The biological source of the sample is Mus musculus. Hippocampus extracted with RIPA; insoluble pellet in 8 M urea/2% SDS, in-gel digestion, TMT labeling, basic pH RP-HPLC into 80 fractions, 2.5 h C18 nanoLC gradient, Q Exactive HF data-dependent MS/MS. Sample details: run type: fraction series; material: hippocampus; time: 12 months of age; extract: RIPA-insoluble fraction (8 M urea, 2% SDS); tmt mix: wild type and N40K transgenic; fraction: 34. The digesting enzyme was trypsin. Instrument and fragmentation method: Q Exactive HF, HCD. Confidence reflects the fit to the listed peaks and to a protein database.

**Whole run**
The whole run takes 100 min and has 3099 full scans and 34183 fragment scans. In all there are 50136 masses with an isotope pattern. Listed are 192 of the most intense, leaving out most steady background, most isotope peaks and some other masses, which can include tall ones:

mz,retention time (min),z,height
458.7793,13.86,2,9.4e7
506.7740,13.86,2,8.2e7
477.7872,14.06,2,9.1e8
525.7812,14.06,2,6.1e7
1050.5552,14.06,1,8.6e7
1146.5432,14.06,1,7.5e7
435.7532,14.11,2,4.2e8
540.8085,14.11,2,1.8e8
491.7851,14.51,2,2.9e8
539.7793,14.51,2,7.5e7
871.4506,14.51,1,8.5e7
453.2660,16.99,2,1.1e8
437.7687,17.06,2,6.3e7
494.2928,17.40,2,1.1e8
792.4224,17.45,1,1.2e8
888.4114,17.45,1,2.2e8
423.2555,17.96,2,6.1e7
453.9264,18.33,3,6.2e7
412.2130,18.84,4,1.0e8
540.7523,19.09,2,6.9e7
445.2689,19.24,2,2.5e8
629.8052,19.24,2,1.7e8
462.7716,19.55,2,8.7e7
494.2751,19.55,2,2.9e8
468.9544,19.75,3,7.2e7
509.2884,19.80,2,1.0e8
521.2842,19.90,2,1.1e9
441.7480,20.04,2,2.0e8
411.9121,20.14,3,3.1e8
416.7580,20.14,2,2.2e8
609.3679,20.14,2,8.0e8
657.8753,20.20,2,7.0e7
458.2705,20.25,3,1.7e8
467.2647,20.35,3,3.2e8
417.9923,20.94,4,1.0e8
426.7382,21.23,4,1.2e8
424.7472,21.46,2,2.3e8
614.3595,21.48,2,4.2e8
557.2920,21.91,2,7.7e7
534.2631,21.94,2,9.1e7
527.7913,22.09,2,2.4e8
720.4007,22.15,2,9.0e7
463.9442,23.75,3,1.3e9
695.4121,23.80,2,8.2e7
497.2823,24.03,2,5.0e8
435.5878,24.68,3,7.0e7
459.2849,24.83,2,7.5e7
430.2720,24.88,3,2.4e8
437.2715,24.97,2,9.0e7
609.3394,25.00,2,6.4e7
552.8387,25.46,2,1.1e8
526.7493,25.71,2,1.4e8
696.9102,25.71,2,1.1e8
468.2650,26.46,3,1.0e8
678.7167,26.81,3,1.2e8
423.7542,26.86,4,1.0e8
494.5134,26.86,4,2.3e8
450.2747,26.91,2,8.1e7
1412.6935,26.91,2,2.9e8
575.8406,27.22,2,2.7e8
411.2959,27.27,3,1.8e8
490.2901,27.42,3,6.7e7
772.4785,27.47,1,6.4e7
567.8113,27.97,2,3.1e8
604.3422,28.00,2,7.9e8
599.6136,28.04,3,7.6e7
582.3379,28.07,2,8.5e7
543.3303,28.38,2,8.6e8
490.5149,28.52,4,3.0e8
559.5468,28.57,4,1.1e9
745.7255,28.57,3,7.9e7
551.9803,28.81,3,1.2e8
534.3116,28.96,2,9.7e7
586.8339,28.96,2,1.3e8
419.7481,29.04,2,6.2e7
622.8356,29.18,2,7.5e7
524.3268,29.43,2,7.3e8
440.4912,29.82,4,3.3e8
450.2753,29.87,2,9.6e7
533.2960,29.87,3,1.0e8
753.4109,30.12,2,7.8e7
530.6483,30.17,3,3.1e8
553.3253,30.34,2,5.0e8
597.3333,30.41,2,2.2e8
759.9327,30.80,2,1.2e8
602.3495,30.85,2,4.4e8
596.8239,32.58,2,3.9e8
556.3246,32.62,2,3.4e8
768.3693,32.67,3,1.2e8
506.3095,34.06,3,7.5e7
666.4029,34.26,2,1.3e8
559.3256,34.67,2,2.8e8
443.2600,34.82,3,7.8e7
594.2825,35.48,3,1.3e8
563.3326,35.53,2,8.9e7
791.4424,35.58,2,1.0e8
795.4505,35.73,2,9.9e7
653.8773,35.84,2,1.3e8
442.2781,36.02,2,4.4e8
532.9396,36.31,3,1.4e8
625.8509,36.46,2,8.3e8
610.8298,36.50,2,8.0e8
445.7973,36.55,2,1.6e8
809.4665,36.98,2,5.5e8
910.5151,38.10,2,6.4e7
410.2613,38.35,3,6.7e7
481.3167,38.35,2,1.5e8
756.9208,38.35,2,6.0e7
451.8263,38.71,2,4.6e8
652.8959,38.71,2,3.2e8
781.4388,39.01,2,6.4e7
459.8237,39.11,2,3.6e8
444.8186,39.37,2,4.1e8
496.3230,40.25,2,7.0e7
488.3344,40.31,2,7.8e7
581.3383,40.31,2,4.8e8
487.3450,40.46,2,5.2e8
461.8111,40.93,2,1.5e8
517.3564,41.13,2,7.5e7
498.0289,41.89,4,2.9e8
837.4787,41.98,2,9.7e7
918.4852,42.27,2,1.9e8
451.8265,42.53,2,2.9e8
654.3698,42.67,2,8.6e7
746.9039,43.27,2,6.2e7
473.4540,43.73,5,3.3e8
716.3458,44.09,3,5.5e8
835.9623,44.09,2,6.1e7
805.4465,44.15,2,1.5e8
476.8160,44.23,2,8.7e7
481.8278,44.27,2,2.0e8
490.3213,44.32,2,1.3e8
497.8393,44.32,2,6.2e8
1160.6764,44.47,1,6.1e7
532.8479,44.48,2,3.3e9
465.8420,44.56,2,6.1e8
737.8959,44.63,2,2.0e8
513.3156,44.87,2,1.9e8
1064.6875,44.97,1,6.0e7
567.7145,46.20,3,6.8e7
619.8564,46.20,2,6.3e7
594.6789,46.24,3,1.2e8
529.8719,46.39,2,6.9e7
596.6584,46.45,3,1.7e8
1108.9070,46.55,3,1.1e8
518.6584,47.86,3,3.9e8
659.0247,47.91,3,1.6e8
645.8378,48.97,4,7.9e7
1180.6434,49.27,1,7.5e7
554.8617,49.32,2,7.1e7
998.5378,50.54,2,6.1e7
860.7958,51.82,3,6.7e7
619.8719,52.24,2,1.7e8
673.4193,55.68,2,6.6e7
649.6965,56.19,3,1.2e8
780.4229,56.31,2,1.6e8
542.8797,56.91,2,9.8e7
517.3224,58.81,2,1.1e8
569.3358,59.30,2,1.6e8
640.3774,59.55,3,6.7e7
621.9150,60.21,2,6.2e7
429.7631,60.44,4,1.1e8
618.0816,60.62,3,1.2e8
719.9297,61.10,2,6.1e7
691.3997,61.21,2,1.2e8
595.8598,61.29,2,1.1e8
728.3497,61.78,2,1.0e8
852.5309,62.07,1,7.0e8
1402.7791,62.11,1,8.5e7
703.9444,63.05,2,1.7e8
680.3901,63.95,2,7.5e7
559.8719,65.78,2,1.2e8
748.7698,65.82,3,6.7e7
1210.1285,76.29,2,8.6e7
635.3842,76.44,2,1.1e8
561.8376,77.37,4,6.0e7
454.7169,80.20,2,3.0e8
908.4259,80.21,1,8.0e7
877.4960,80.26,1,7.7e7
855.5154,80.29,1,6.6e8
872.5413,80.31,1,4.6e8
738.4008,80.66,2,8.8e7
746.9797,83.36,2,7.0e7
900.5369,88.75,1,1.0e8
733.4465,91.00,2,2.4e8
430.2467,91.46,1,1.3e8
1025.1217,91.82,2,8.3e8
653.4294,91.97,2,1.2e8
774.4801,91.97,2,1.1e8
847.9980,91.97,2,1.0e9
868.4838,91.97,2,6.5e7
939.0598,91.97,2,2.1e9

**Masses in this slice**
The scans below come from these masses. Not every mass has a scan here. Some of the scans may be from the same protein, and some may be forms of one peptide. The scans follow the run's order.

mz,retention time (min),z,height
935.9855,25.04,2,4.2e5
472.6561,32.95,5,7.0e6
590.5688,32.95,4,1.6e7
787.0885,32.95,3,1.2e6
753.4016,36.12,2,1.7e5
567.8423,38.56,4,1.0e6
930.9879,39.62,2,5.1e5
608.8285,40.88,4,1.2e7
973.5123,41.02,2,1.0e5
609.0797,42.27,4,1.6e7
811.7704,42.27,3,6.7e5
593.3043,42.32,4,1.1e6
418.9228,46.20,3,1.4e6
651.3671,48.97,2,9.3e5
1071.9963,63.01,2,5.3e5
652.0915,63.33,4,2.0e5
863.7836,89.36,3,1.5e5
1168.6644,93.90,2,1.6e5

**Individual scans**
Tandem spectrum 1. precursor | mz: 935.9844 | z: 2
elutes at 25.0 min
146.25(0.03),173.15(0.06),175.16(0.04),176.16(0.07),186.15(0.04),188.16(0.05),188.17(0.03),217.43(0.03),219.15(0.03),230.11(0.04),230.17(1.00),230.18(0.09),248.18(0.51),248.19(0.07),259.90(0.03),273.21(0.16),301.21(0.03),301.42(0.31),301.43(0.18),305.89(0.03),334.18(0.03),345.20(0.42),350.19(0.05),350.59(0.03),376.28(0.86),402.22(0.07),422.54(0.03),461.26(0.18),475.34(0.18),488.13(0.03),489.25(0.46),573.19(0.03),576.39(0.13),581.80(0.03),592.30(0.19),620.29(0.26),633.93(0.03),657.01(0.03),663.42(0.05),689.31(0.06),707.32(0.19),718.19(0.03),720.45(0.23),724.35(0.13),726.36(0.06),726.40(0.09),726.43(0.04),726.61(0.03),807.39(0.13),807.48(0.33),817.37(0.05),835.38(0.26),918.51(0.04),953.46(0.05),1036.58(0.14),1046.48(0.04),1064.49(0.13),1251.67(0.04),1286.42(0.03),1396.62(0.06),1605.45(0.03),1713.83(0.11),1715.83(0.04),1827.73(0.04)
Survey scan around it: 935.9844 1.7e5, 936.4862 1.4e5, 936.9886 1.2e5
Call: (+229.16)-DGSMSQTQSGSTVK(+229.16)
How sure: 0.99
Source protein: Protease 1 (P15636, Achromobacter lyticus), a common contaminant
What each peak is:
146.25(0.03) <?>,173.15(0.06) <?>,175.16(0.04) <?>,176.16(0.07) <?>,186.15(0.04) <?>,188.16(0.05) <?>,188.17(0.03) <?>,217.43(0.03) <?>,219.15(0.03) <?>,230.11(0.04) <int. QT>,230.17(1.00) <intact tag>,230.18(0.09) <?>,248.18(0.51) <?>,248.19(0.07) <?>,259.90(0.03) <?>,273.21(0.16) <?>,301.21(0.03) <?>,301.42(0.31) <?>,301.43(0.18) <?>,305.89(0.03) <?>,334.18(0.03) <?>,345.20(0.42) <b1>,350.19(0.05) <?>,350.59(0.03) <?>,376.28(0.86) <y1>,402.22(0.07) <b2>,422.54(0.03) <?>,461.26(0.18) <a3>,475.34(0.18) <y2>,488.13(0.03) <?>,489.25(0.46) <b3>,573.19(0.03) <?>,576.39(0.13) <y3>,581.80(0.03) <?>,592.30(0.19) <a4>,620.29(0.26) <b4>,633.93(0.03) <?>,657.01(0.03) <?>,663.42(0.05) <y4>,689.31(0.06) <b5-H2O>,707.32(0.19) <b5>,718.19(0.03) <?>,720.45(0.23) <y5>,724.35(0.13) <?>,726.36(0.06) <?>,726.40(0.09) <?>,726.43(0.04) <?>,726.61(0.03) <?>,807.39(0.13) <a6>,807.48(0.33) <y6>,817.37(0.05) <b6-H2O>,835.38(0.26) <b6>,918.51(0.04) <y7-NH3>,953.46(0.05) <?>,1036.58(0.14) <y8>,1046.48(0.04) <b8-H2O>,1064.49(0.13) <b8>,1251.67(0.04) <y10>,1286.42(0.03) <?>,1396.62(0.06) <b12>,1605.45(0.03) <?>,1713.83(0.11) <?>,1715.83(0.04) <?>,1827.73(0.04) <?>

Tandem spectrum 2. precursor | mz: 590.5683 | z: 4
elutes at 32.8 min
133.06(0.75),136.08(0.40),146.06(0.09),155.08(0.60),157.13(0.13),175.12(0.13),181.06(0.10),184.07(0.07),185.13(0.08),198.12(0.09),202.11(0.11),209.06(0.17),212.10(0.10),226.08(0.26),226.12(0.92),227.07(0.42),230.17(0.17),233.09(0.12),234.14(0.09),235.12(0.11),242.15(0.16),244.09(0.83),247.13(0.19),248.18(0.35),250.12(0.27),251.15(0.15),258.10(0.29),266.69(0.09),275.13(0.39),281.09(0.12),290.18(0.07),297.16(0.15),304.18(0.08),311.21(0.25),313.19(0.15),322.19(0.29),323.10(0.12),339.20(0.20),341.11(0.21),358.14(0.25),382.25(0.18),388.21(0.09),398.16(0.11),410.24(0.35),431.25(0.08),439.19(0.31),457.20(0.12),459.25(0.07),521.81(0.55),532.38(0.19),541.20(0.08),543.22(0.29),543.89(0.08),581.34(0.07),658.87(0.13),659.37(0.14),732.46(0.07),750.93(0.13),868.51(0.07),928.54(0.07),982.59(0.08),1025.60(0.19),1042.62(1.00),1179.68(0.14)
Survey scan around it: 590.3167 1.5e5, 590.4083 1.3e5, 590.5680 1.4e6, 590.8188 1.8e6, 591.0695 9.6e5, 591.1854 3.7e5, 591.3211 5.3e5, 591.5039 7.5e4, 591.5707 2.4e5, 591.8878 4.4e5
Call: DQNYPGAIAIHHPNVAEK(+229.16)R
How sure: 0.99
Source protein: Protease 1 (P15636, Achromobacter lyticus), a common contaminant
What each peak is:
133.06(0.75) <?>,136.08(0.40) <Y immonium>,146.06(0.09) <?>,155.08(0.60) <?>,157.13(0.13) <?>,175.12(0.13) <y1>,181.06(0.10) <?>,184.07(0.07) <?>,185.13(0.08) <?>,198.12(0.09) <?>,202.11(0.11) <?>,209.06(0.17) <?>,212.10(0.10) <?>,226.08(0.26) <b2-H2O>,226.12(0.92) <int. PGA>,227.07(0.42) <b2-NH3>,230.17(0.17) <intact tag>,233.09(0.12) <?>,234.14(0.09) <?>,235.12(0.11) <?>,242.15(0.16) <int. GAI>,244.09(0.83) <b2>,247.13(0.19) <?>,248.18(0.35) <?>,250.12(0.27) <?>,251.15(0.15) <?>,258.10(0.29) <?>,266.69(0.09) <y2^2>,275.13(0.39) <?>,281.09(0.12) <?>,290.18(0.07) <?>,297.16(0.15) <?>,304.18(0.08) <?>,311.21(0.25) <?>,313.19(0.15) <int. GAIA>,322.19(0.29) <int. AIH>,323.10(0.12) <?>,339.20(0.20) <int. PGAI>,341.11(0.21) <b3-NH3>,358.14(0.25) <b3>,382.25(0.18) <?>,388.21(0.09) <int. IHH>,398.16(0.11) <?>,410.24(0.35) <int. PGAIA>,431.25(0.08) <?>,439.19(0.31) <?>,457.20(0.12) <?>,459.25(0.07) <int. AIHH>,521.81(0.55) <y7^2>,532.38(0.19) <y2>,541.20(0.08) <?>,543.22(0.29) <?>,543.89(0.08) <?>,581.34(0.07) <y14^3>,658.87(0.13) <y9^2>,659.37(0.14) <y9^2+i>,732.46(0.07) <y4>,750.93(0.13) <y11^2>,868.51(0.07) <int. PNVAEK(+229.16)>,928.54(0.07) <y6-NH3>,982.59(0.08) <?>,1025.60(0.19) <y7-NH3>,1042.62(1.00) <y7>,1179.68(0.14) <y8>

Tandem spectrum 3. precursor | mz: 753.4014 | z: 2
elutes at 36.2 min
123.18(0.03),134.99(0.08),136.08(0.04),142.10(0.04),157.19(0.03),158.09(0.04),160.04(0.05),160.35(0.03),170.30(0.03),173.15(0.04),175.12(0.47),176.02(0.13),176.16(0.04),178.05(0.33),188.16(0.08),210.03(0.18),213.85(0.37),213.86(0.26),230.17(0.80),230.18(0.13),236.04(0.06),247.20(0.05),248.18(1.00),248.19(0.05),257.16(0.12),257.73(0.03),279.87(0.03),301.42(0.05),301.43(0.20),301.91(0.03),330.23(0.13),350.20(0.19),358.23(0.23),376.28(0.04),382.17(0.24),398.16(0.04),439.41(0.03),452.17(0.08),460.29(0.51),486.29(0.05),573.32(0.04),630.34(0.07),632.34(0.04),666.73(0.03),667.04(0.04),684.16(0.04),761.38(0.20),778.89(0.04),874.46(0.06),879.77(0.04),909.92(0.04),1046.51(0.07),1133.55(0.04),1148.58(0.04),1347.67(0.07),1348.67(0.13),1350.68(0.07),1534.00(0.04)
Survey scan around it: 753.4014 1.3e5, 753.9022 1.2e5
Call: (+229.16)-QQSGMLGN(+0.98)SVVR
How sure: 0.99
Source protein: Dedicator of cytokinesis protein 9 (Dock9, Q8BIK4)
What each peak is:
123.18(0.03) <?>,134.99(0.08) <?>,136.08(0.04) <?>,142.10(0.04) <?>,157.19(0.03) <?>,158.09(0.04) <y1-NH3>,160.04(0.05) <?>,160.35(0.03) <?>,170.30(0.03) <?>,173.15(0.04) <?>,175.12(0.47) <y1>,176.02(0.13) <?>,176.16(0.04) <?>,178.05(0.33) <?>,188.16(0.08) <?>,210.03(0.18) <?>,213.85(0.37) <?>,213.86(0.26) <?>,230.17(0.80) <intact tag>,230.18(0.13) <?>,236.04(0.06) <?>,247.20(0.05) <?>,248.18(1.00) <?>,248.19(0.05) <?>,257.16(0.12) <y2-NH3>,257.73(0.03) <?>,279.87(0.03) <?>,301.42(0.05) <?>,301.43(0.20) <?>,301.91(0.03) <?>,330.23(0.13) <a1>,350.20(0.19) <?>,358.23(0.23) <b1>,376.28(0.04) <?>,382.17(0.24) <?>,398.16(0.04) <?>,439.41(0.03) <?>,452.17(0.08) <?>,460.29(0.51) <y4>,486.29(0.05) <b2>,573.32(0.04) <b3>,630.34(0.07) <b4>,632.34(0.04) <y6>,666.73(0.03) <?>,667.04(0.04) <?>,684.16(0.04) <?>,761.38(0.20) <b5>,778.89(0.04) <?>,874.46(0.06) <b6>,879.77(0.04) <?>,909.92(0.04) <?>,1046.51(0.07) <b8>,1133.55(0.04) <b9>,1148.58(0.04) <y11>,1347.67(0.07) <?>,1348.67(0.13) <?>,1350.68(0.07) <?>,1534.00(0.04) <?>

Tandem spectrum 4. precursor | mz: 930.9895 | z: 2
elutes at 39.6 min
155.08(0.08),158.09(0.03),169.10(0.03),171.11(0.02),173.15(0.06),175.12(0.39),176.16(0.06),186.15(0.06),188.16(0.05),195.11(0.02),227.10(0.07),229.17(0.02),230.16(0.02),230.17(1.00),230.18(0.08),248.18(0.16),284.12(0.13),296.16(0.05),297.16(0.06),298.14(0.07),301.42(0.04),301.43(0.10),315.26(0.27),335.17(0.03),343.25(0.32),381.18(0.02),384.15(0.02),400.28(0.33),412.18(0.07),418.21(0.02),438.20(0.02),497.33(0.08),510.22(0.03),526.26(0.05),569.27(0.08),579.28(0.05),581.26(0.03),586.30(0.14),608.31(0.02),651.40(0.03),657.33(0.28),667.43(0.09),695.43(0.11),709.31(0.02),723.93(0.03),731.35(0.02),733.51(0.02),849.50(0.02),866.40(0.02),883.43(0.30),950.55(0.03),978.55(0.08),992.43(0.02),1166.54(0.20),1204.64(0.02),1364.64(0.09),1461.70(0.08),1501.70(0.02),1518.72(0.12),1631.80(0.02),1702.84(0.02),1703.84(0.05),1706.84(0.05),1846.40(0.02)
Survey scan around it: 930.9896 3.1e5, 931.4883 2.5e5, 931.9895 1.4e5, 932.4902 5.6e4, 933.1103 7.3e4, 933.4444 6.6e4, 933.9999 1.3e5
Call: (+229.16)-LGPPTPGEPEAPAQDR
How sure: 0.99
Source protein: Zinc finger protein 385A (Znf385a, Q8VD12)
What each peak is:
155.08(0.08) <int. GP>,158.09(0.03) <y1-NH3>,169.10(0.03) <int. AP>,171.11(0.02) <?>,173.15(0.06) <?>,175.12(0.39) <y1>,176.16(0.06) <?>,186.15(0.06) <?>,188.16(0.05) <?>,195.11(0.02) <int. PP>,227.10(0.07) <int. EP>,229.17(0.02) <?>,230.16(0.02) <?>,230.17(1.00) <intact tag>,230.18(0.08) <?>,248.18(0.16) <?>,284.12(0.13) <int. PGE>,296.16(0.05) <int. PPT>,297.16(0.06) <int. PAQ>,298.14(0.07) <int. PEA>,301.42(0.04) <?>,301.43(0.10) <?>,315.26(0.27) <a1>,335.17(0.03) <?>,343.25(0.32) <b1>,381.18(0.02) <int. PGEP>,384.15(0.02) <?>,400.28(0.33) <b2>,412.18(0.07) <int. PAQD>,418.21(0.02) <y3>,438.20(0.02) <?>,497.33(0.08) <b3>,510.22(0.03) <int. PGEPE>,526.26(0.05) <?>,569.27(0.08) <y5-NH3>,579.28(0.05) <int. PPTPGE>,581.26(0.03) <int. PGEPEA>,586.30(0.14) <y5>,608.31(0.02) <?>,651.40(0.03) <?>,657.33(0.28) <y6>,667.43(0.09) <a5>,695.43(0.11) <b5>,709.31(0.02) <?>,723.93(0.03) <?>,731.35(0.02) <y14^2>,733.51(0.02) <?>,849.50(0.02) <b7>,866.40(0.02) <y8-NH3>,883.43(0.30) <y8>,950.55(0.03) <a8>,978.55(0.08) <b8>,992.43(0.02) <?>,1166.54(0.20) <y11>,1204.64(0.02) <b10>,1364.64(0.09) <y13>,1461.70(0.08) <y14>,1501.70(0.02) <y15-NH3>,1518.72(0.12) <y15>,1631.80(0.02) <?>,1702.84(0.02) <?>,1703.84(0.05) <?>,1706.84(0.05) <?>,1846.40(0.02) <?>

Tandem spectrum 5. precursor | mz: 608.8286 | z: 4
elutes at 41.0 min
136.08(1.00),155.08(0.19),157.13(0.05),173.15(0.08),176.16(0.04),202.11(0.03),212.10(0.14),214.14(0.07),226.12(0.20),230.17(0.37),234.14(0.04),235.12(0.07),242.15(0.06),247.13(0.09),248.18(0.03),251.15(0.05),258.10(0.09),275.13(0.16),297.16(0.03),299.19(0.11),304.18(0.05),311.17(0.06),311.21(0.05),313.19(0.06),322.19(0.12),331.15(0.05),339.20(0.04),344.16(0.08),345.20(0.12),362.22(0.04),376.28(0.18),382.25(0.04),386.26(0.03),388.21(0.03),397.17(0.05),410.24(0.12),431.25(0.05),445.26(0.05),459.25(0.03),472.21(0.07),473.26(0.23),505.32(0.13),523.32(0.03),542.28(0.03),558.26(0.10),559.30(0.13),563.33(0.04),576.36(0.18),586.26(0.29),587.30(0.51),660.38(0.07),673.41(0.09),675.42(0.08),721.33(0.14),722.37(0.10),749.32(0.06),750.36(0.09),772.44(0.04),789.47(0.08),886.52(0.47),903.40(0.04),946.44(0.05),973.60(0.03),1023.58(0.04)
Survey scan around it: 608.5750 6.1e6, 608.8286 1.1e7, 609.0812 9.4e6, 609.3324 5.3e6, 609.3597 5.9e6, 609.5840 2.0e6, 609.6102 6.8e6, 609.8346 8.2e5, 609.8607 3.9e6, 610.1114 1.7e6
Call: (+229.16)-DQNYPGAIAIHHPNVAEK(+229.16)
How sure: 0.90
Source protein: Protease 1 (P15636, Achromobacter lyticus), a common contaminant
What each peak is:
136.08(1.00) <Y immonium>,155.08(0.19) <int. PG>,157.13(0.05) <?>,173.15(0.08) <?>,176.16(0.04) <?>,202.11(0.03) <?>,212.10(0.14) <int. PN>,214.14(0.07) <?>,226.12(0.20) <int. PGA>,230.17(0.37) <intact tag>,234.14(0.04) <?>,235.12(0.07) <int. HP>,242.15(0.06) <int. GAI>,247.13(0.09) <int. HH-CO>,248.18(0.03) <?>,251.15(0.05) <int. IH>,258.10(0.09) <?>,275.13(0.16) <int. HH>,297.16(0.03) <?>,299.19(0.11) <?>,304.18(0.05) <?>,311.17(0.06) <int. PNV>,311.21(0.05) <?>,313.19(0.06) <int. GAIA>,322.19(0.12) <int. AIH>,331.15(0.05) <?>,339.20(0.04) <int. PGAI>,344.16(0.08) <?>,345.20(0.12) <b1>,362.22(0.04) <?>,376.28(0.18) <y1>,382.25(0.04) <?>,386.26(0.03) <?>,388.21(0.03) <int. IHH>,397.17(0.05) <?>,410.24(0.12) <int. PGAIA>,431.25(0.05) <?>,445.26(0.05) <a2>,459.25(0.03) <int. AIHH>,472.21(0.07) <?>,473.26(0.23) <b2>,505.32(0.13) <y2>,523.32(0.03) <int. PGAIAI>,542.28(0.03) <?>,558.26(0.10) <?>,559.30(0.13) <a3>,563.33(0.04) <?>,576.36(0.18) <y3>,586.26(0.29) <?>,587.30(0.51) <b3>,660.38(0.07) <?>,673.41(0.09) <?>,675.42(0.08) <y4>,721.33(0.14) <?>,722.37(0.10) <a4>,749.32(0.06) <?>,750.36(0.09) <b4>,772.44(0.04) <y5-NH3>,789.47(0.08) <y5>,886.52(0.47) <y6>,903.40(0.04) <?>,946.44(0.05) <?>,973.60(0.03) <?>,1023.58(0.04) <y7>

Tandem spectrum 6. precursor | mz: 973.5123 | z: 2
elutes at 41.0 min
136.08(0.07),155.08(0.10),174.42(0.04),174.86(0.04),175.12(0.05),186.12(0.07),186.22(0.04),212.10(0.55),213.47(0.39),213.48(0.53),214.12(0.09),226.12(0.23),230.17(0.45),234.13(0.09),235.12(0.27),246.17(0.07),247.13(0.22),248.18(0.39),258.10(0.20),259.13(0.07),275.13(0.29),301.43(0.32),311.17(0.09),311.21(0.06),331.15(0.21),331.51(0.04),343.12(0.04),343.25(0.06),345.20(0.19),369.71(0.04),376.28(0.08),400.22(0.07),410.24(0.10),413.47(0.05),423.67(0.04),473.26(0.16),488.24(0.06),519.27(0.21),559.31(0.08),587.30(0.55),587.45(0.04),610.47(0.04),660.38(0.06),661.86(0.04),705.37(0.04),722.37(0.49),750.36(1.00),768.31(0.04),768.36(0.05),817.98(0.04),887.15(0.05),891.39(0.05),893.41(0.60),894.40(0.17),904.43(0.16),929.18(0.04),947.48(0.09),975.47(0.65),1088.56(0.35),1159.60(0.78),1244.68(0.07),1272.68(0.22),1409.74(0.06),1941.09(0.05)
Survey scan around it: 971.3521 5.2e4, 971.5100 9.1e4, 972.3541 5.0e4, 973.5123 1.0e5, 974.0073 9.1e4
Against scan 5, this peptide measures about 486.28 Da lighter. Shared peaks include scan 5's b1, b2, b3 and b4.
Call: (+229.16)-DQNYPGAIAIHHPNVA
How sure: 0.99
Source protein: Protease 1 (P15636, Achromobacter lyticus), a common contaminant
What each peak is:
136.08(0.07) <Y immonium>,155.08(0.10) <?>,174.42(0.04) <?>,174.86(0.04) <?>,175.12(0.05) <?>,186.12(0.07) <?>,186.22(0.04) <?>,212.10(0.55) <?>,213.47(0.39) <?>,213.48(0.53) <?>,214.12(0.09) <?>,226.12(0.23) <int. PGA>,230.17(0.45) <intact tag>,234.13(0.09) <?>,235.12(0.27) <?>,246.17(0.07) <?>,247.13(0.22) <?>,248.18(0.39) <?>,258.10(0.20) <?>,259.13(0.07) <?>,275.13(0.29) <?>,301.43(0.32) <?>,311.17(0.09) <int. PNV>,311.21(0.06) <?>,331.15(0.21) <?>,331.51(0.04) <?>,343.12(0.04) <?>,343.25(0.06) <?>,345.20(0.19) <b1>,369.71(0.04) <?>,376.28(0.08) <?>,400.22(0.07) <y4>,410.24(0.10) <int. PGAIA>,413.47(0.05) <?>,423.67(0.04) <?>,473.26(0.16) <b2>,488.24(0.06) <?>,519.27(0.21) <?>,559.31(0.08) <a3>,587.30(0.55) <b3>,587.45(0.04) <?>,610.47(0.04) <?>,660.38(0.06) <?>,661.86(0.04) <?>,705.37(0.04) <b11^2>,722.37(0.49) <a4>,750.36(1.00) <b4>,768.31(0.04) <?>,768.36(0.05) <?>,817.98(0.04) <?>,887.15(0.05) <?>,891.39(0.05) <?>,893.41(0.60) <?>,894.40(0.17) <?>,904.43(0.16) <b6>,929.18(0.04) <?>,947.48(0.09) <a7>,975.47(0.65) <b7>,1088.56(0.35) <b8>,1159.60(0.78) <b9>,1244.68(0.07) <a10>,1272.68(0.22) <b10>,1409.74(0.06) <b11>,1941.09(0.05) <?>

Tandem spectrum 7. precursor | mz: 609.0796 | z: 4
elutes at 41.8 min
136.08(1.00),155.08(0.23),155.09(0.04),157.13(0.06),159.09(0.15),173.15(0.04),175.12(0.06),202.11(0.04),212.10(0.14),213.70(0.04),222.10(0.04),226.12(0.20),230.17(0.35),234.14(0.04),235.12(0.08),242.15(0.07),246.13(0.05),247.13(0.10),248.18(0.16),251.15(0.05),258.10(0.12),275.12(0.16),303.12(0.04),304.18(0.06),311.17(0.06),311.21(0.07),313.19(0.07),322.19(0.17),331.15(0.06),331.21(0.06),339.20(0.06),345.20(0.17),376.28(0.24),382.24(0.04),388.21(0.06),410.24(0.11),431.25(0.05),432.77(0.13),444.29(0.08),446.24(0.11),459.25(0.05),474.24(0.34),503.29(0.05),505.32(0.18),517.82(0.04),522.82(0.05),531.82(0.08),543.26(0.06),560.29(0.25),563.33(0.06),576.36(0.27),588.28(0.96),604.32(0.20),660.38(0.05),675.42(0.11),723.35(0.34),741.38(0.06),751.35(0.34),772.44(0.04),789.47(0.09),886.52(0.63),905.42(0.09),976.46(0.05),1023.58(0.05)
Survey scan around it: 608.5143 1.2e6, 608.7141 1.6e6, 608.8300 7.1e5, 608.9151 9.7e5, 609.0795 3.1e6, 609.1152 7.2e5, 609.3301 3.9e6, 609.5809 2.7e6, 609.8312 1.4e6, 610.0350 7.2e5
Relative to scan 5, the neutral mass is about 1.00 Da heavier. The peaks in common include that scan's b1, y1, y2, y3, y4, y5, y6 and y7.
Call: (+229.16)-DQ(+0.98)NYPGAIAIHHPNVAEK(+229.16)
How sure: 0.90
Could also be: (+229.16)-DQN(+0.98)YPGAIAIHHPNVAEK(+229.16) [0.05]
The fragments leave the site open.
Source protein: Protease 1 (P15636, Achromobacter lyticus), a common contaminant
What each peak is, taking the likeliest candidate:
136.08(1.00) <Y immonium>,155.08(0.23) <int. PG>,155.09(0.04) <?>,157.13(0.06) <?>,159.09(0.15) <?>,173.15(0.04) <?>,175.12(0.06) <?>,202.11(0.04) <?>,212.10(0.14) <int. PN>,213.70(0.04) <?>,222.10(0.04) <?>,226.12(0.20) <int. PGA>,230.17(0.35) <intact tag>,234.14(0.04) <?>,235.12(0.08) <int. HP>,242.15(0.07) <int. GAI>,246.13(0.05) <?>,247.13(0.10) <int. HH-CO>,248.18(0.16) <?>,251.15(0.05) <int. IH>,258.10(0.12) <?>,275.12(0.16) <int. HH>,303.12(0.04) <?>,304.18(0.06) <?>,311.17(0.06) <int. PNV>,311.21(0.07) <?>,313.19(0.07) <int. GAIA>,322.19(0.17) <int. AIH>,331.15(0.06) <?>,331.21(0.06) <?>,339.20(0.06) <int. PGAI>,345.20(0.17) <b1>,376.28(0.24) <y1>,382.24(0.04) <?>,388.21(0.06) <int. IHH>,410.24(0.11) <int. PGAIA>,431.25(0.05) <?>,432.77(0.13) <?>,444.29(0.08) <?>,446.24(0.11) <a2>,459.25(0.05) <int. AIHH>,474.24(0.34) <b2>,503.29(0.05) <y7-H2O^2>,505.32(0.18) <y2>,517.82(0.04) <?>,522.82(0.05) <?>,531.82(0.08) <?>,543.26(0.06) <?>,560.29(0.25) <a3>,563.33(0.06) <?>,576.36(0.27) <y3>,588.28(0.96) <b3>,604.32(0.20) <?>,660.38(0.05) <?>,675.42(0.11) <y4>,723.35(0.34) <a4>,741.38(0.06) <?>,751.35(0.34) <b4>,772.44(0.04) <y5-NH3>,789.47(0.09) <y5>,886.52(0.63) <y6>,905.42(0.09) <b6>,976.46(0.05) <b7>,1023.58(0.05) <y7>

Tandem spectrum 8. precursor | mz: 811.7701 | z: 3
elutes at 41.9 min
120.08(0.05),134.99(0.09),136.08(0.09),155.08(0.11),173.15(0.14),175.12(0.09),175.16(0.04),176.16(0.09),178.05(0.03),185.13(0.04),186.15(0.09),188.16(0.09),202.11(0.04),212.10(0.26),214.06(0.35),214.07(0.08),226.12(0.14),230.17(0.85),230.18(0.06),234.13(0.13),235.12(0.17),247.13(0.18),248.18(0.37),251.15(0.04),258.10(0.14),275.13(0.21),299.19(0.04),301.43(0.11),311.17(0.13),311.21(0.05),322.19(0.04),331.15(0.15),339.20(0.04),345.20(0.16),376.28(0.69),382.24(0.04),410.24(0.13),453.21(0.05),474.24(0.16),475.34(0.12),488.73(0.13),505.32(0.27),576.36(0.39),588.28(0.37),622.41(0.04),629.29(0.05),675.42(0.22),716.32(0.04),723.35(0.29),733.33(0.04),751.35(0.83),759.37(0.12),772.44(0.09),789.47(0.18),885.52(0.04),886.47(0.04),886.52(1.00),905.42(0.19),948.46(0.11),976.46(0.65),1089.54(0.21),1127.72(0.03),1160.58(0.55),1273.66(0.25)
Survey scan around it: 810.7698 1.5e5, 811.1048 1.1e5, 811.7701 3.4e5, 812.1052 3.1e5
The same neutral mass as scan 7, in a different charge state and at about the same time. Recurring here: that scan's b6, b7, y1, y2, y3, y4, y5 and y6.
Call: (+229.16)-DQ(+0.98)NYPGAIAIHHPNVAEK(+229.16)
How sure: 0.90
Could also be: (+229.16)-DQN(+0.98)YPGAIAIHHPNVAEK(+229.16) [0.05]
The fragments leave the site open.
Source protein: Protease 1 (P15636, Achromobacter lyticus), a common contaminant
What each peak is, taking the likeliest candidate:
120.08(0.05) <?>,134.99(0.09) <?>,136.08(0.09) <Y immonium>,155.08(0.11) <int. PG>,173.15(0.14) <?>,175.12(0.09) <?>,175.16(0.04) <?>,176.16(0.09) <?>,178.05(0.03) <?>,185.13(0.04) <int. AI>,186.15(0.09) <?>,188.16(0.09) <?>,202.11(0.04) <?>,212.10(0.26) <int. PN>,214.06(0.35) <?>,214.07(0.08) <?>,226.12(0.14) <int. PGA>,230.17(0.85) <intact tag>,230.18(0.06) <?>,234.13(0.13) <?>,235.12(0.17) <int. HP>,247.13(0.18) <int. HH-CO>,248.18(0.37) <?>,251.15(0.04) <int. IH>,258.10(0.14) <?>,275.13(0.21) <int. HH>,299.19(0.04) <?>,301.43(0.11) <?>,311.17(0.13) <int. PNV>,311.21(0.05) <?>,322.19(0.04) <int. AIH>,331.15(0.15) <?>,339.20(0.04) <int. PGAI>,345.20(0.16) <b1>,376.28(0.69) <y1>,382.24(0.04) <?>,410.24(0.13) <int. PGAIA>,453.21(0.05) <?>,474.24(0.16) <b2>,475.34(0.12) <?>,488.73(0.13) <?>,505.32(0.27) <y2>,576.36(0.39) <y3>,588.28(0.37) <b3>,622.41(0.04) <?>,629.29(0.05) <?>,675.42(0.22) <y4>,716.32(0.04) <?>,723.35(0.29) <a4>,733.33(0.04) <b4-H2O>,751.35(0.83) <b4>,759.37(0.12) <?>,772.44(0.09) <y5-NH3>,789.47(0.18) <y5>,885.52(0.04) <?>,886.47(0.04) <?>,886.52(1.00) <y6>,905.42(0.19) <b6>,948.46(0.11) <a7>,976.46(0.65) <b7>,1089.54(0.21) <b8>,1127.72(0.03) <?>,1160.58(0.55) <b9>,1273.66(0.25) <b10>

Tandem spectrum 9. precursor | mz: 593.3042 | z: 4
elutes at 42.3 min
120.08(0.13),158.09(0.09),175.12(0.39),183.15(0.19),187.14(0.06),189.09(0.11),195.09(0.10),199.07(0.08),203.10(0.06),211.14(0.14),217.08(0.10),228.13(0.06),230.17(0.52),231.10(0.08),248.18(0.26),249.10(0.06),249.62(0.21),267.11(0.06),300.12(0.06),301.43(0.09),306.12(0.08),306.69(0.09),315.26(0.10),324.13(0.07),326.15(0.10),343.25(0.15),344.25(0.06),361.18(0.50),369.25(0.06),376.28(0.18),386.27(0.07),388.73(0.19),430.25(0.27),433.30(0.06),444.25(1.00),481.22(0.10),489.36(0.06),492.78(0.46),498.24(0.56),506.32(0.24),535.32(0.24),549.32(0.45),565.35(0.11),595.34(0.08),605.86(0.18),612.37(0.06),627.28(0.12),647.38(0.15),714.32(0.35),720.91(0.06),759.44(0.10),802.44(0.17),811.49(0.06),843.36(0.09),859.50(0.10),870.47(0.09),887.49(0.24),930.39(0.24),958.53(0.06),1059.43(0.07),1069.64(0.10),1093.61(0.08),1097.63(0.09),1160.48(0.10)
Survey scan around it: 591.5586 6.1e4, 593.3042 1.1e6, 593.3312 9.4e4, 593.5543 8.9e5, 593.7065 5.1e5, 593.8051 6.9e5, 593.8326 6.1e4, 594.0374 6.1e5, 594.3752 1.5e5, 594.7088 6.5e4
Call: (+229.16)-RPEFQPLLTESESEHGER
How sure: 0.99
Source protein: EPM2A-interacting protein 1 (Epm2aip1, Q8VEH5)
What each peak is:
120.08(0.13) <F immonium>,158.09(0.09) <y1-NH3>,175.12(0.39) <y1>,183.15(0.19) <int. PL-CO>,187.14(0.06) <?>,189.09(0.11) <int. ES-CO>,195.09(0.10) <int. HG>,199.07(0.08) <int. ES-H2O>,203.10(0.06) <int. TE-CO>,211.14(0.14) <int. PL>,217.08(0.10) <int. ES>,228.13(0.06) <?>,230.17(0.52) <intact tag>,231.10(0.08) <int. TE>,248.18(0.26) <?>,249.10(0.06) <int. EH-H2O>,249.62(0.21) <y4^2>,267.11(0.06) <int. EH>,300.12(0.06) <?>,301.43(0.09) <?>,306.12(0.08) <int. EHG-H2O>,306.69(0.09) <b3^2>,315.26(0.10) <?>,324.13(0.07) <int. EHG>,326.15(0.10) <?>,343.25(0.15) <?>,344.25(0.06) <?>,361.18(0.50) <y3>,369.25(0.06) <?>,376.28(0.18) <?>,386.27(0.07) <b1>,388.73(0.19) <?>,430.25(0.27) <?>,433.30(0.06) <?>,444.25(1.00) <b5^2>,481.22(0.10) <y4-NH3>,489.36(0.06) <?>,492.78(0.46) <b6^2>,498.24(0.56) <y4>,506.32(0.24) <?>,535.32(0.24) <?>,549.32(0.45) <b7^2>,565.35(0.11) <?>,595.34(0.08) <b3-NH3>,605.86(0.18) <b8^2>,612.37(0.06) <b3>,627.28(0.12) <y5>,647.38(0.15) <b9-H2O^2>,714.32(0.35) <y6>,720.91(0.06) <b10^2>,759.44(0.10) <b4>,802.44(0.17) <?>,811.49(0.06) <?>,843.36(0.09) <y7>,859.50(0.10) <a5>,870.47(0.09) <b5-NH3>,887.49(0.24) <b5>,930.39(0.24) <y8>,958.53(0.06) <?>,1059.43(0.07) <y9>,1069.64(0.10) <a7>,1093.61(0.08) <?>,1097.63(0.09) <b7>,1160.48(0.10) <y10>

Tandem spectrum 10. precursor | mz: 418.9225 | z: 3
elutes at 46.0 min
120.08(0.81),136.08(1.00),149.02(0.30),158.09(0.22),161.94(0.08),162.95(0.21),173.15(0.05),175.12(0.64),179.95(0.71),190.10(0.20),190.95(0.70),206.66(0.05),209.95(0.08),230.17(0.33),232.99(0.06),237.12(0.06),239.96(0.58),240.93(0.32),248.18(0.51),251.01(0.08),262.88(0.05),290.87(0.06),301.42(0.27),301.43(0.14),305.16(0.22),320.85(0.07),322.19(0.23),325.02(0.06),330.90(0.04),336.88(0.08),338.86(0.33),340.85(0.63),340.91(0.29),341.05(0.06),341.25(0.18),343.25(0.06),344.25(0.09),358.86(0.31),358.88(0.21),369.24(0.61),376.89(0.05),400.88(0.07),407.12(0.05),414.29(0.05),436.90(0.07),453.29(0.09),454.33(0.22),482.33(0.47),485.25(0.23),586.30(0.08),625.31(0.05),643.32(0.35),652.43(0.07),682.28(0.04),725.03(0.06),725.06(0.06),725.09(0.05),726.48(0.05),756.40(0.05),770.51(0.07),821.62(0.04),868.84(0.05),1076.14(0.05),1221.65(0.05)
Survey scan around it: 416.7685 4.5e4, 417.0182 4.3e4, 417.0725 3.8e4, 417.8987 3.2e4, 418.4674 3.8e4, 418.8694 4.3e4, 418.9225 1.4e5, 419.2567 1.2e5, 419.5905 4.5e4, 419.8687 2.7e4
Call: (+229.16)-RLLGTYFR
How sure: 0.99
Source protein: Dedicator of cytokinesis protein 9 (Dock9, Q8BIK4)
What each peak is:
120.08(0.81) <F immonium>,136.08(1.00) <Y immonium>,149.02(0.30) <?>,158.09(0.22) <y1-NH3>,161.94(0.08) <?>,162.95(0.21) <?>,173.15(0.05) <?>,175.12(0.64) <y1>,179.95(0.71) <?>,190.10(0.20) <?>,190.95(0.70) <?>,206.66(0.05) <?>,209.95(0.08) <?>,230.17(0.33) <intact tag>,232.99(0.06) <?>,237.12(0.06) <?>,239.96(0.58) <?>,240.93(0.32) <?>,248.18(0.51) <?>,251.01(0.08) <?>,262.88(0.05) <?>,290.87(0.06) <?>,301.42(0.27) <?>,301.43(0.14) <?>,305.16(0.22) <y2-NH3>,320.85(0.07) <?>,322.19(0.23) <y2>,325.02(0.06) <?>,330.90(0.04) <?>,336.88(0.08) <?>,338.86(0.33) <?>,340.85(0.63) <?>,340.91(0.29) <?>,341.05(0.06) <?>,341.25(0.18) <?>,343.25(0.06) <?>,344.25(0.09) <?>,358.86(0.31) <?>,358.88(0.21) <?>,369.24(0.61) <?>,376.89(0.05) <?>,400.88(0.07) <?>,407.12(0.05) <?>,414.29(0.05) <?>,436.90(0.07) <?>,453.29(0.09) <?>,454.33(0.22) <?>,482.33(0.47) <b2-NH3>,485.25(0.23) <y3>,586.30(0.08) <y4>,625.31(0.05) <y5-H2O>,643.32(0.35) <y5>,652.43(0.07) <b4-NH3>,682.28(0.04) <?>,725.03(0.06) <?>,725.06(0.06) <?>,725.09(0.05) <?>,726.48(0.05) <?>,756.40(0.05) <y6>,770.51(0.07) <b5>,821.62(0.04) <?>,868.84(0.05) <?>,1076.14(0.05) <?>,1221.65(0.05) <?>

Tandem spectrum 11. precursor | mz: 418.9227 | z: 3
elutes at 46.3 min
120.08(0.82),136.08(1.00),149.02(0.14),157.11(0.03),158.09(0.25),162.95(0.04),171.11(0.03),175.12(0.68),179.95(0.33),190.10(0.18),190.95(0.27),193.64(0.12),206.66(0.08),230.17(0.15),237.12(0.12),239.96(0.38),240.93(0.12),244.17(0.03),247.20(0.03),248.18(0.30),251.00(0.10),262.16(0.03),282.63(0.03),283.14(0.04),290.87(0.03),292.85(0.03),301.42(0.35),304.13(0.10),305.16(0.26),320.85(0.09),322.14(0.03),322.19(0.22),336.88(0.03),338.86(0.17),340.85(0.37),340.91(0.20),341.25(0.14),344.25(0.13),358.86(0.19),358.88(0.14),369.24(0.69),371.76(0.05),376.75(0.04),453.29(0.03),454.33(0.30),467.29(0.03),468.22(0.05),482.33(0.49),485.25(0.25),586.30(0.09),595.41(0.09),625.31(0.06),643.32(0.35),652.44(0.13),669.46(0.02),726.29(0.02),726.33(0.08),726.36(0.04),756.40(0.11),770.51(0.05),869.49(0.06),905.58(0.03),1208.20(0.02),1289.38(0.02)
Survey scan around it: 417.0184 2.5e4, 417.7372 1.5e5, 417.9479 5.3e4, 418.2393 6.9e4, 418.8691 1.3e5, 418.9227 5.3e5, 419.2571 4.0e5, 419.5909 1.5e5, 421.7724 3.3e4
The same precursor as scan 10 and at about the same time. Shared peaks include that scan's b5, y1, y2, y3, y4, y5 and y6.
Call: (+229.16)-RLLGTYFR
How sure: 0.99
Source protein: Dedicator of cytokinesis protein 9 (Dock9, Q8BIK4)
What each peak is:
120.08(0.82) <F immonium>,136.08(1.00) <Y immonium>,149.02(0.14) <?>,157.11(0.03) <y1-H2O>,158.09(0.25) <y1-NH3>,162.95(0.04) <?>,171.11(0.03) <int. LG>,175.12(0.68) <y1>,179.95(0.33) <?>,190.10(0.18) <?>,190.95(0.27) <?>,193.64(0.12) <b1^2>,206.66(0.08) <?>,230.17(0.15) <intact tag>,237.12(0.12) <?>,239.96(0.38) <?>,240.93(0.12) <?>,244.17(0.03) <?>,247.20(0.03) <?>,248.18(0.30) <?>,251.00(0.10) <?>,262.16(0.03) <?>,282.63(0.03) <?>,283.14(0.04) <?>,290.87(0.03) <?>,292.85(0.03) <?>,301.42(0.35) <?>,304.13(0.10) <int. GTY-H2O>,305.16(0.26) <y2-NH3>,320.85(0.09) <?>,322.14(0.03) <int. GTY>,322.19(0.22) <y2>,336.88(0.03) <?>,338.86(0.17) <?>,340.85(0.37) <?>,340.91(0.20) <?>,341.25(0.14) <?>,344.25(0.13) <?>,358.86(0.19) <?>,358.88(0.14) <?>,369.24(0.69) <?>,371.76(0.05) <?>,376.75(0.04) <b5-H2O^2>,453.29(0.03) <?>,454.33(0.30) <?>,467.29(0.03) <b6^2>,468.22(0.05) <y3-NH3>,482.33(0.49) <b2-NH3>,485.25(0.25) <y3>,586.30(0.09) <y4>,595.41(0.09) <b3-NH3>,625.31(0.06) <y5-H2O>,643.32(0.35) <y5>,652.44(0.13) <b4-NH3>,669.46(0.02) <b4>,726.29(0.02) <?>,726.33(0.08) <?>,726.36(0.04) <?>,756.40(0.11) <y6>,770.51(0.05) <b5>,869.49(0.06) <y7>,905.58(0.03) <?>,1208.20(0.02) <?>,1289.38(0.02) <?>

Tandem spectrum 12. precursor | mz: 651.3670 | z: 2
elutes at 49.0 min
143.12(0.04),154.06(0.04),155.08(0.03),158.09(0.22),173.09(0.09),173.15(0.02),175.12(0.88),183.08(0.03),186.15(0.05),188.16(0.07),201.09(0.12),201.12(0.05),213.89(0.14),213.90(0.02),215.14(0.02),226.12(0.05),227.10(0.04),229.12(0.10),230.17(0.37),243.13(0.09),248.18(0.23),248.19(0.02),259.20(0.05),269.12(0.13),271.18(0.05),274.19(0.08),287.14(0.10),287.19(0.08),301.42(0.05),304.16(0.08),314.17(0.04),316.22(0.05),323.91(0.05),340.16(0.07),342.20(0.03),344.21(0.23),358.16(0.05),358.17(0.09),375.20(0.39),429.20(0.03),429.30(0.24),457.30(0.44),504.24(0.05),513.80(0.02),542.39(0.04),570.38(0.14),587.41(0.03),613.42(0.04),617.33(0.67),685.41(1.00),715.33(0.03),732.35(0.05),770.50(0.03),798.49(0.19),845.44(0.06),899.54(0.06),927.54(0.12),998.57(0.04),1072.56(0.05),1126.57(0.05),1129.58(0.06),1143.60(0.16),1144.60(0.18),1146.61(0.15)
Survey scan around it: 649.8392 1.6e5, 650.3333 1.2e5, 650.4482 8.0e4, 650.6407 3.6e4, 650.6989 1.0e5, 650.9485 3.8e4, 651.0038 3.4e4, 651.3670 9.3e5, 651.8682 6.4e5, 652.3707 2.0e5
Call: (+229.16)-GGIIDLEAER
How sure: 0.99
Source protein: E3 ubiquitin-protein ligase RNF25 (Rnf25, Q9QZR0)
What each peak is:
143.12(0.04) <?>,154.06(0.04) <?>,155.08(0.03) <?>,158.09(0.22) <y1-NH3>,173.09(0.09) <int. EA-CO>,173.15(0.02) <?>,175.12(0.88) <y1>,183.08(0.03) <int. EA-H2O>,186.15(0.05) <?>,188.16(0.07) <?>,201.09(0.12) <int. EA>,201.12(0.05) <int. ID-CO>,213.89(0.14) <?>,213.90(0.02) <?>,215.14(0.02) <int. LE-CO>,226.12(0.05) <?>,227.10(0.04) <?>,229.12(0.10) <int. ID>,230.17(0.37) <intact tag>,243.13(0.09) <int. LE>,248.18(0.23) <?>,248.19(0.02) <?>,259.20(0.05) <a1>,269.12(0.13) <?>,271.18(0.05) <?>,274.19(0.08) <?>,287.14(0.10) <y2-NH3>,287.19(0.08) <b1>,301.42(0.05) <?>,304.16(0.08) <y2>,314.17(0.04) <int. LEA>,316.22(0.05) <a2>,323.91(0.05) <?>,340.16(0.07) <?>,342.20(0.03) <int. IID>,344.21(0.23) <b2>,358.16(0.05) <int. DLE>,358.17(0.09) <y3-NH3>,375.20(0.39) <y3>,429.20(0.03) <int. DLEA>,429.30(0.24) <a3>,457.30(0.44) <b3>,504.24(0.05) <y4>,513.80(0.02) <?>,542.39(0.04) <a4>,570.38(0.14) <b4>,587.41(0.03) <?>,613.42(0.04) <?>,617.33(0.67) <y5>,685.41(1.00) <b5>,715.33(0.03) <y6-NH3>,732.35(0.05) <y6>,770.50(0.03) <a6>,798.49(0.19) <b6>,845.44(0.06) <y7>,899.54(0.06) <a7>,927.54(0.12) <b7>,998.57(0.04) <b8>,1072.56(0.05) <?>,1126.57(0.05) <?>,1129.58(0.06) <?>,1143.60(0.16) <?>,1144.60(0.18) <?>,1146.61(0.15) <?>

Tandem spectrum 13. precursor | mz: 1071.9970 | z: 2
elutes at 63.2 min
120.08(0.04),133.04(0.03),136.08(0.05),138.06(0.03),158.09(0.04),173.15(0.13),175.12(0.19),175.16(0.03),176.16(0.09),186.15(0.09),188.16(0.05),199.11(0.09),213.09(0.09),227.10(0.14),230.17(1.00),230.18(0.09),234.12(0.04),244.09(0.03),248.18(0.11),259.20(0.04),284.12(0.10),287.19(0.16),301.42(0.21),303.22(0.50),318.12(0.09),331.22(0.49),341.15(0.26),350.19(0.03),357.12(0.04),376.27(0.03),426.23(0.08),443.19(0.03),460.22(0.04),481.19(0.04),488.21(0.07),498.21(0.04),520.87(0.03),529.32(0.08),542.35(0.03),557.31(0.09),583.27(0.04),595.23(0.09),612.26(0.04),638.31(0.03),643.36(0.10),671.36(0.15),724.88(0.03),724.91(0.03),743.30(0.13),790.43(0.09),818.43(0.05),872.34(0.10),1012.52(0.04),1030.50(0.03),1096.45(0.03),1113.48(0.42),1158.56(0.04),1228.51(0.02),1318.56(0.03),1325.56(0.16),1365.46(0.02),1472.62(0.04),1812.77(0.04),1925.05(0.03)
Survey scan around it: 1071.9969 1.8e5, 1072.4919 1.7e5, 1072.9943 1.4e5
Call: (+229.16)-TPENFPDAGLEMNYC(+57.02)R
How sure: 0.99
Source protein: Plasminogen (Plg, P20918)
What each peak is:
120.08(0.04) <F immonium>,133.04(0.03) <C(cam) immonium>,136.08(0.05) <Y immonium>,138.06(0.03) <?>,158.09(0.04) <y1-NH3>,173.15(0.13) <?>,175.12(0.19) <y1>,175.16(0.03) <?>,176.16(0.09) <?>,186.15(0.09) <?>,188.16(0.05) <?>,199.11(0.09) <int. PE-CO>,213.09(0.09) <int. PD>,227.10(0.14) <int. PE>,230.17(1.00) <intact tag>,230.18(0.09) <?>,234.12(0.04) <?>,244.09(0.03) <int. EN>,248.18(0.11) <?>,259.20(0.04) <?>,284.12(0.10) <int. PDA>,287.19(0.16) <?>,301.42(0.21) <?>,303.22(0.50) <a1>,318.12(0.09) <y2-NH3>,331.22(0.49) <b1>,341.15(0.26) <int. PEN>,350.19(0.03) <?>,357.12(0.04) <?>,376.27(0.03) <?>,426.23(0.08) <?>,443.19(0.03) <?>,460.22(0.04) <?>,481.19(0.04) <y3-NH3>,488.21(0.07) <int. PENF>,498.21(0.04) <y3>,520.87(0.03) <?>,529.32(0.08) <a3>,542.35(0.03) <?>,557.31(0.09) <b3>,583.27(0.04) <int. PDAGLE>,595.23(0.09) <y4-NH3>,612.26(0.04) <y4>,638.31(0.03) <?>,643.36(0.10) <a4>,671.36(0.15) <b4>,724.88(0.03) <?>,724.91(0.03) <?>,743.30(0.13) <y5>,790.43(0.09) <a5>,818.43(0.05) <b5>,872.34(0.10) <y6>,1012.52(0.04) <?>,1030.50(0.03) <b7>,1096.45(0.03) <y9-NH3>,1113.48(0.42) <y9>,1158.56(0.04) <b9>,1228.51(0.02) <y10>,1318.56(0.03) <?>,1325.56(0.16) <y11>,1365.46(0.02) <?>,1472.62(0.04) <y12>,1812.77(0.04) <y15>,1925.05(0.03) <?>

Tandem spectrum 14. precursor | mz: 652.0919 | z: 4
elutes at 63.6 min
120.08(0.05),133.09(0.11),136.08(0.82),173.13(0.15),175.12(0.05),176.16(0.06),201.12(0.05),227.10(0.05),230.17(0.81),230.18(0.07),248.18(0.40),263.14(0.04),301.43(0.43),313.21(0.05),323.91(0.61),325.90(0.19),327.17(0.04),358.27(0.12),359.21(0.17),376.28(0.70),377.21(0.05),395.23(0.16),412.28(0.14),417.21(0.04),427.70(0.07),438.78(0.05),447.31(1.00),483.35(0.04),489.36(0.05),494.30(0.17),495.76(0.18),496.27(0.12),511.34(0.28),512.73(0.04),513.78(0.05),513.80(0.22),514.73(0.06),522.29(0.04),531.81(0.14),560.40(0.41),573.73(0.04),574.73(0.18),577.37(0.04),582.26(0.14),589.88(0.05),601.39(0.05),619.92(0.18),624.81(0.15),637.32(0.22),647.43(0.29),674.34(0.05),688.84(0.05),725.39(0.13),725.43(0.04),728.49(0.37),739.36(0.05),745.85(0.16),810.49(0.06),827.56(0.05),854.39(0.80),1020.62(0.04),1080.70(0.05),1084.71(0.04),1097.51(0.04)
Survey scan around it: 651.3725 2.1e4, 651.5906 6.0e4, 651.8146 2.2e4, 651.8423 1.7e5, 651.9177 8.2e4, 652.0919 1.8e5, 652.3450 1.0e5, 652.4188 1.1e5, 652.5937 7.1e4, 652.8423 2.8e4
Call: (+229.16)-EHENDPEM(+15.99)LVDLQYSLAK(+229.16)
How sure: 0.90
Source protein: Dedicator of cytokinesis protein 9 (Dock9, Q8BIK4)
What each peak is:
120.08(0.05) <?>,133.09(0.11) <?>,136.08(0.82) <Y immonium>,173.13(0.15) <?>,175.12(0.05) <?>,176.16(0.06) <?>,201.12(0.05) <?>,227.10(0.05) <?>,230.17(0.81) <intact tag>,230.18(0.07) <?>,248.18(0.40) <?>,263.14(0.04) <?>,301.43(0.43) <?>,313.21(0.05) <?>,323.91(0.61) <?>,325.90(0.19) <?>,327.17(0.04) <?>,358.27(0.12) <y1-H2O>,359.21(0.17) <b1>,376.28(0.70) <y1>,377.21(0.05) <?>,395.23(0.16) <?>,412.28(0.14) <?>,417.21(0.04) <?>,427.70(0.07) <b5^2>,438.78(0.05) <?>,447.31(1.00) <y2>,483.35(0.04) <?>,489.36(0.05) <?>,494.30(0.17) <?>,495.76(0.18) <?>,496.27(0.12) <b2>,511.34(0.28) <?>,512.73(0.04) <?>,513.78(0.05) <?>,513.80(0.22) <?>,514.73(0.06) <?>,522.29(0.04) <?>,531.81(0.14) <?>,560.40(0.41) <y3>,573.73(0.04) <?>,574.73(0.18) <?>,577.37(0.04) <?>,582.26(0.14) <?>,589.88(0.05) <?>,601.39(0.05) <?>,619.92(0.18) <?>,624.81(0.15) <?>,637.32(0.22) <?>,647.43(0.29) <y4>,674.34(0.05) <?>,688.84(0.05) <?>,725.39(0.13) <?>,725.43(0.04) <?>,728.49(0.37) <?>,739.36(0.05) <b4>,745.85(0.16) <?>,810.49(0.06) <y5>,827.56(0.05) <?>,854.39(0.80) <b5>,1020.62(0.04) <?>,1080.70(0.05) <?>,1084.71(0.04) <?>,1097.51(0.04) <?>

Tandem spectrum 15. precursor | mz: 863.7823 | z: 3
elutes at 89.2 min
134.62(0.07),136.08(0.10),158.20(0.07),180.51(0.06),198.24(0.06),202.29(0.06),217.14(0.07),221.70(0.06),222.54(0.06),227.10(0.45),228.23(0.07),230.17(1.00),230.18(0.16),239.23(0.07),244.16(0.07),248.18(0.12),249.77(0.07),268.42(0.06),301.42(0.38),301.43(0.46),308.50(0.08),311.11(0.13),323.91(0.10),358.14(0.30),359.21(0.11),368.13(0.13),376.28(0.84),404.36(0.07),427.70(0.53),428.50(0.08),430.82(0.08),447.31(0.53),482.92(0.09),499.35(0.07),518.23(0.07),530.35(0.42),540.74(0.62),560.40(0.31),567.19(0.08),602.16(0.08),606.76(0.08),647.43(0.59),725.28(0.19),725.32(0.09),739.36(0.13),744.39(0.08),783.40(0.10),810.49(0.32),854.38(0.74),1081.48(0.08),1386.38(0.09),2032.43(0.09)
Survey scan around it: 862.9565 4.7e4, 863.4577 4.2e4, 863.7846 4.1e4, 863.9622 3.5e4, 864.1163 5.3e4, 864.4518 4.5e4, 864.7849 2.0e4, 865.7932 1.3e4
Compared with scan 14, this peptide measures about 16.01 Da lighter. Recurring here: scan 14's b4, b5, b5^2, y1, y2, y3, y4 and y5.
Call: (+229.16)-EHENDPEMLVDLQYSLAK(+229.16)
How sure: 0.99
Source protein: Dedicator of cytokinesis protein 9 (Dock9, Q8BIK4)
What each peak is:
134.62(0.07) <?>,136.08(0.10) <Y immonium>,158.20(0.07) <?>,180.51(0.06) <?>,198.24(0.06) <?>,202.29(0.06) <?>,217.14(0.07) <?>,221.70(0.06) <?>,222.54(0.06) <?>,227.10(0.45) <int. PE>,228.23(0.07) <?>,230.17(1.00) <intact tag>,230.18(0.16) <?>,239.23(0.07) <?>,244.16(0.07) <?>,248.18(0.12) <?>,249.77(0.07) <?>,268.42(0.06) <?>,301.42(0.38) <?>,301.43(0.46) <?>,308.50(0.08) <?>,311.11(0.13) <?>,323.91(0.10) <?>,358.14(0.30) <int. PEM>,359.21(0.11) <b1>,368.13(0.13) <?>,376.28(0.84) <y1>,404.36(0.07) <?>,427.70(0.53) <b5^2>,428.50(0.08) <?>,430.82(0.08) <?>,447.31(0.53) <y2>,482.92(0.09) <?>,499.35(0.07) <?>,518.23(0.07) <?>,530.35(0.42) <?>,540.74(0.62) <b7^2>,560.40(0.31) <y3>,567.19(0.08) <?>,602.16(0.08) <?>,606.76(0.08) <?>,647.43(0.59) <y4>,725.28(0.19) <?>,725.32(0.09) <?>,739.36(0.13) <b4>,744.39(0.08) <?>,783.40(0.10) <?>,810.49(0.32) <y5>,854.38(0.74) <b5>,1081.48(0.08) <?>,1386.38(0.09) <?>,2032.43(0.09) <?>

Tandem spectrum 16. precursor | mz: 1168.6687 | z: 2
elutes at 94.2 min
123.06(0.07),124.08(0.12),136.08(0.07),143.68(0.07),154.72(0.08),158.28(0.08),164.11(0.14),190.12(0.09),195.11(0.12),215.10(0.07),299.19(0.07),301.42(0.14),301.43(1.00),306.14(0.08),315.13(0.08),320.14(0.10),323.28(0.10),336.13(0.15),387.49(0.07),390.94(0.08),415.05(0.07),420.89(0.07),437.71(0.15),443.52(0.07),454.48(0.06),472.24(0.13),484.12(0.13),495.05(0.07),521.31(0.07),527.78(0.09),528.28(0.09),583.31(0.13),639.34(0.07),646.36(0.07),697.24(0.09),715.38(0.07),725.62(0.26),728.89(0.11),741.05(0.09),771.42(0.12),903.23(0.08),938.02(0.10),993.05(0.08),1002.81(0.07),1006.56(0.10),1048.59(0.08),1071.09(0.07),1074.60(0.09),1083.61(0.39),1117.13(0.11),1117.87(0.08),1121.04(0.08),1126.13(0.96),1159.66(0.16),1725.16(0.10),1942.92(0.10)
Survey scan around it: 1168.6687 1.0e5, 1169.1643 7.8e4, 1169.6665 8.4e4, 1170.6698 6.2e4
Call: not identified

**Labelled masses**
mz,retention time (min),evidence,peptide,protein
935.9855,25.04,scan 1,(+229.16)-DGSMSQTQSGSTVK(+229.16),"Protease 1 (P15636) of Achromobacter lyticus, a contaminant"
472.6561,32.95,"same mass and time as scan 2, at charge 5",DQNYPGAIAIHHPNVAEK(+229.16)R,"Protease 1 (P15636) of Achromobacter lyticus, a contaminant"
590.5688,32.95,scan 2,DQNYPGAIAIHHPNVAEK(+229.16)R,"Protease 1 (P15636) of Achromobacter lyticus, a contaminant"
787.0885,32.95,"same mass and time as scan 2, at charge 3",DQNYPGAIAIHHPNVAEK(+229.16)R,"Protease 1 (P15636) of Achromobacter lyticus, a contaminant"
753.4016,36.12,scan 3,(+229.16)-QQSGMLGN(+0.98)SVVR,Dock9
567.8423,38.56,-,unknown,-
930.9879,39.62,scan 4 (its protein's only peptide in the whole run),(+229.16)-LGPPTPGEPEAPAQDR,Znf385a (rests on one peptide)
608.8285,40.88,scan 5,(+229.16)-DQNYPGAIAIHHPNVAEK(+229.16),"Protease 1 (P15636) of Achromobacter lyticus, a contaminant"
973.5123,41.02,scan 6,(+229.16)-DQNYPGAIAIHHPNVA,"Protease 1 (P15636) of Achromobacter lyticus, a contaminant"
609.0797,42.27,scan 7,(+229.16)-DQ(+0.98)NYPGAIAIHHPNVAEK(+229.16) (site uncertain),"Protease 1 (P15636) of Achromobacter lyticus, a contaminant"
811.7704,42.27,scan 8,(+229.16)-DQ(+0.98)NYPGAIAIHHPNVAEK(+229.16) (site uncertain),"Protease 1 (P15636) of Achromobacter lyticus, a contaminant"
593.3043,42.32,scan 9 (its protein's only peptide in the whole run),(+229.16)-RPEFQPLLTESESEHGER,Epm2aip1 (rests on one peptide)
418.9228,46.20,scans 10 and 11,(+229.16)-RLLGTYFR,Dock9
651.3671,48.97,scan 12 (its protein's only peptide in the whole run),(+229.16)-GGIIDLEAER,Rnf25 (rests on one peptide)
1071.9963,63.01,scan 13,(+229.16)-TPENFPDAGLEMNYC(+57.02)R,Plg
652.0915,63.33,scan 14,(+229.16)-EHENDPEM(+15.99)LVDLQYSLAK(+229.16),Dock9
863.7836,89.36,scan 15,(+229.16)-EHENDPEMLVDLQYSLAK(+229.16),Dock9
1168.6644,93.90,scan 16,unknown,-

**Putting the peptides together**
- Scans 1, 2, 5, 6, 7 and 8: 4 peptides of Protease 1 (P15636, Achromobacter lyticus), a common contaminant. These scans cover residues 298-311 and 343-361 of its 653 residues.
- Scans 3, 10, 11, 14 and 15: 3 peptides of Dedicator of cytokinesis protein 9 (Dock9, Q8BIK4). These scans cover residues 1289-1300, 1597-1614 and 1763-1770 of its 2055 residues.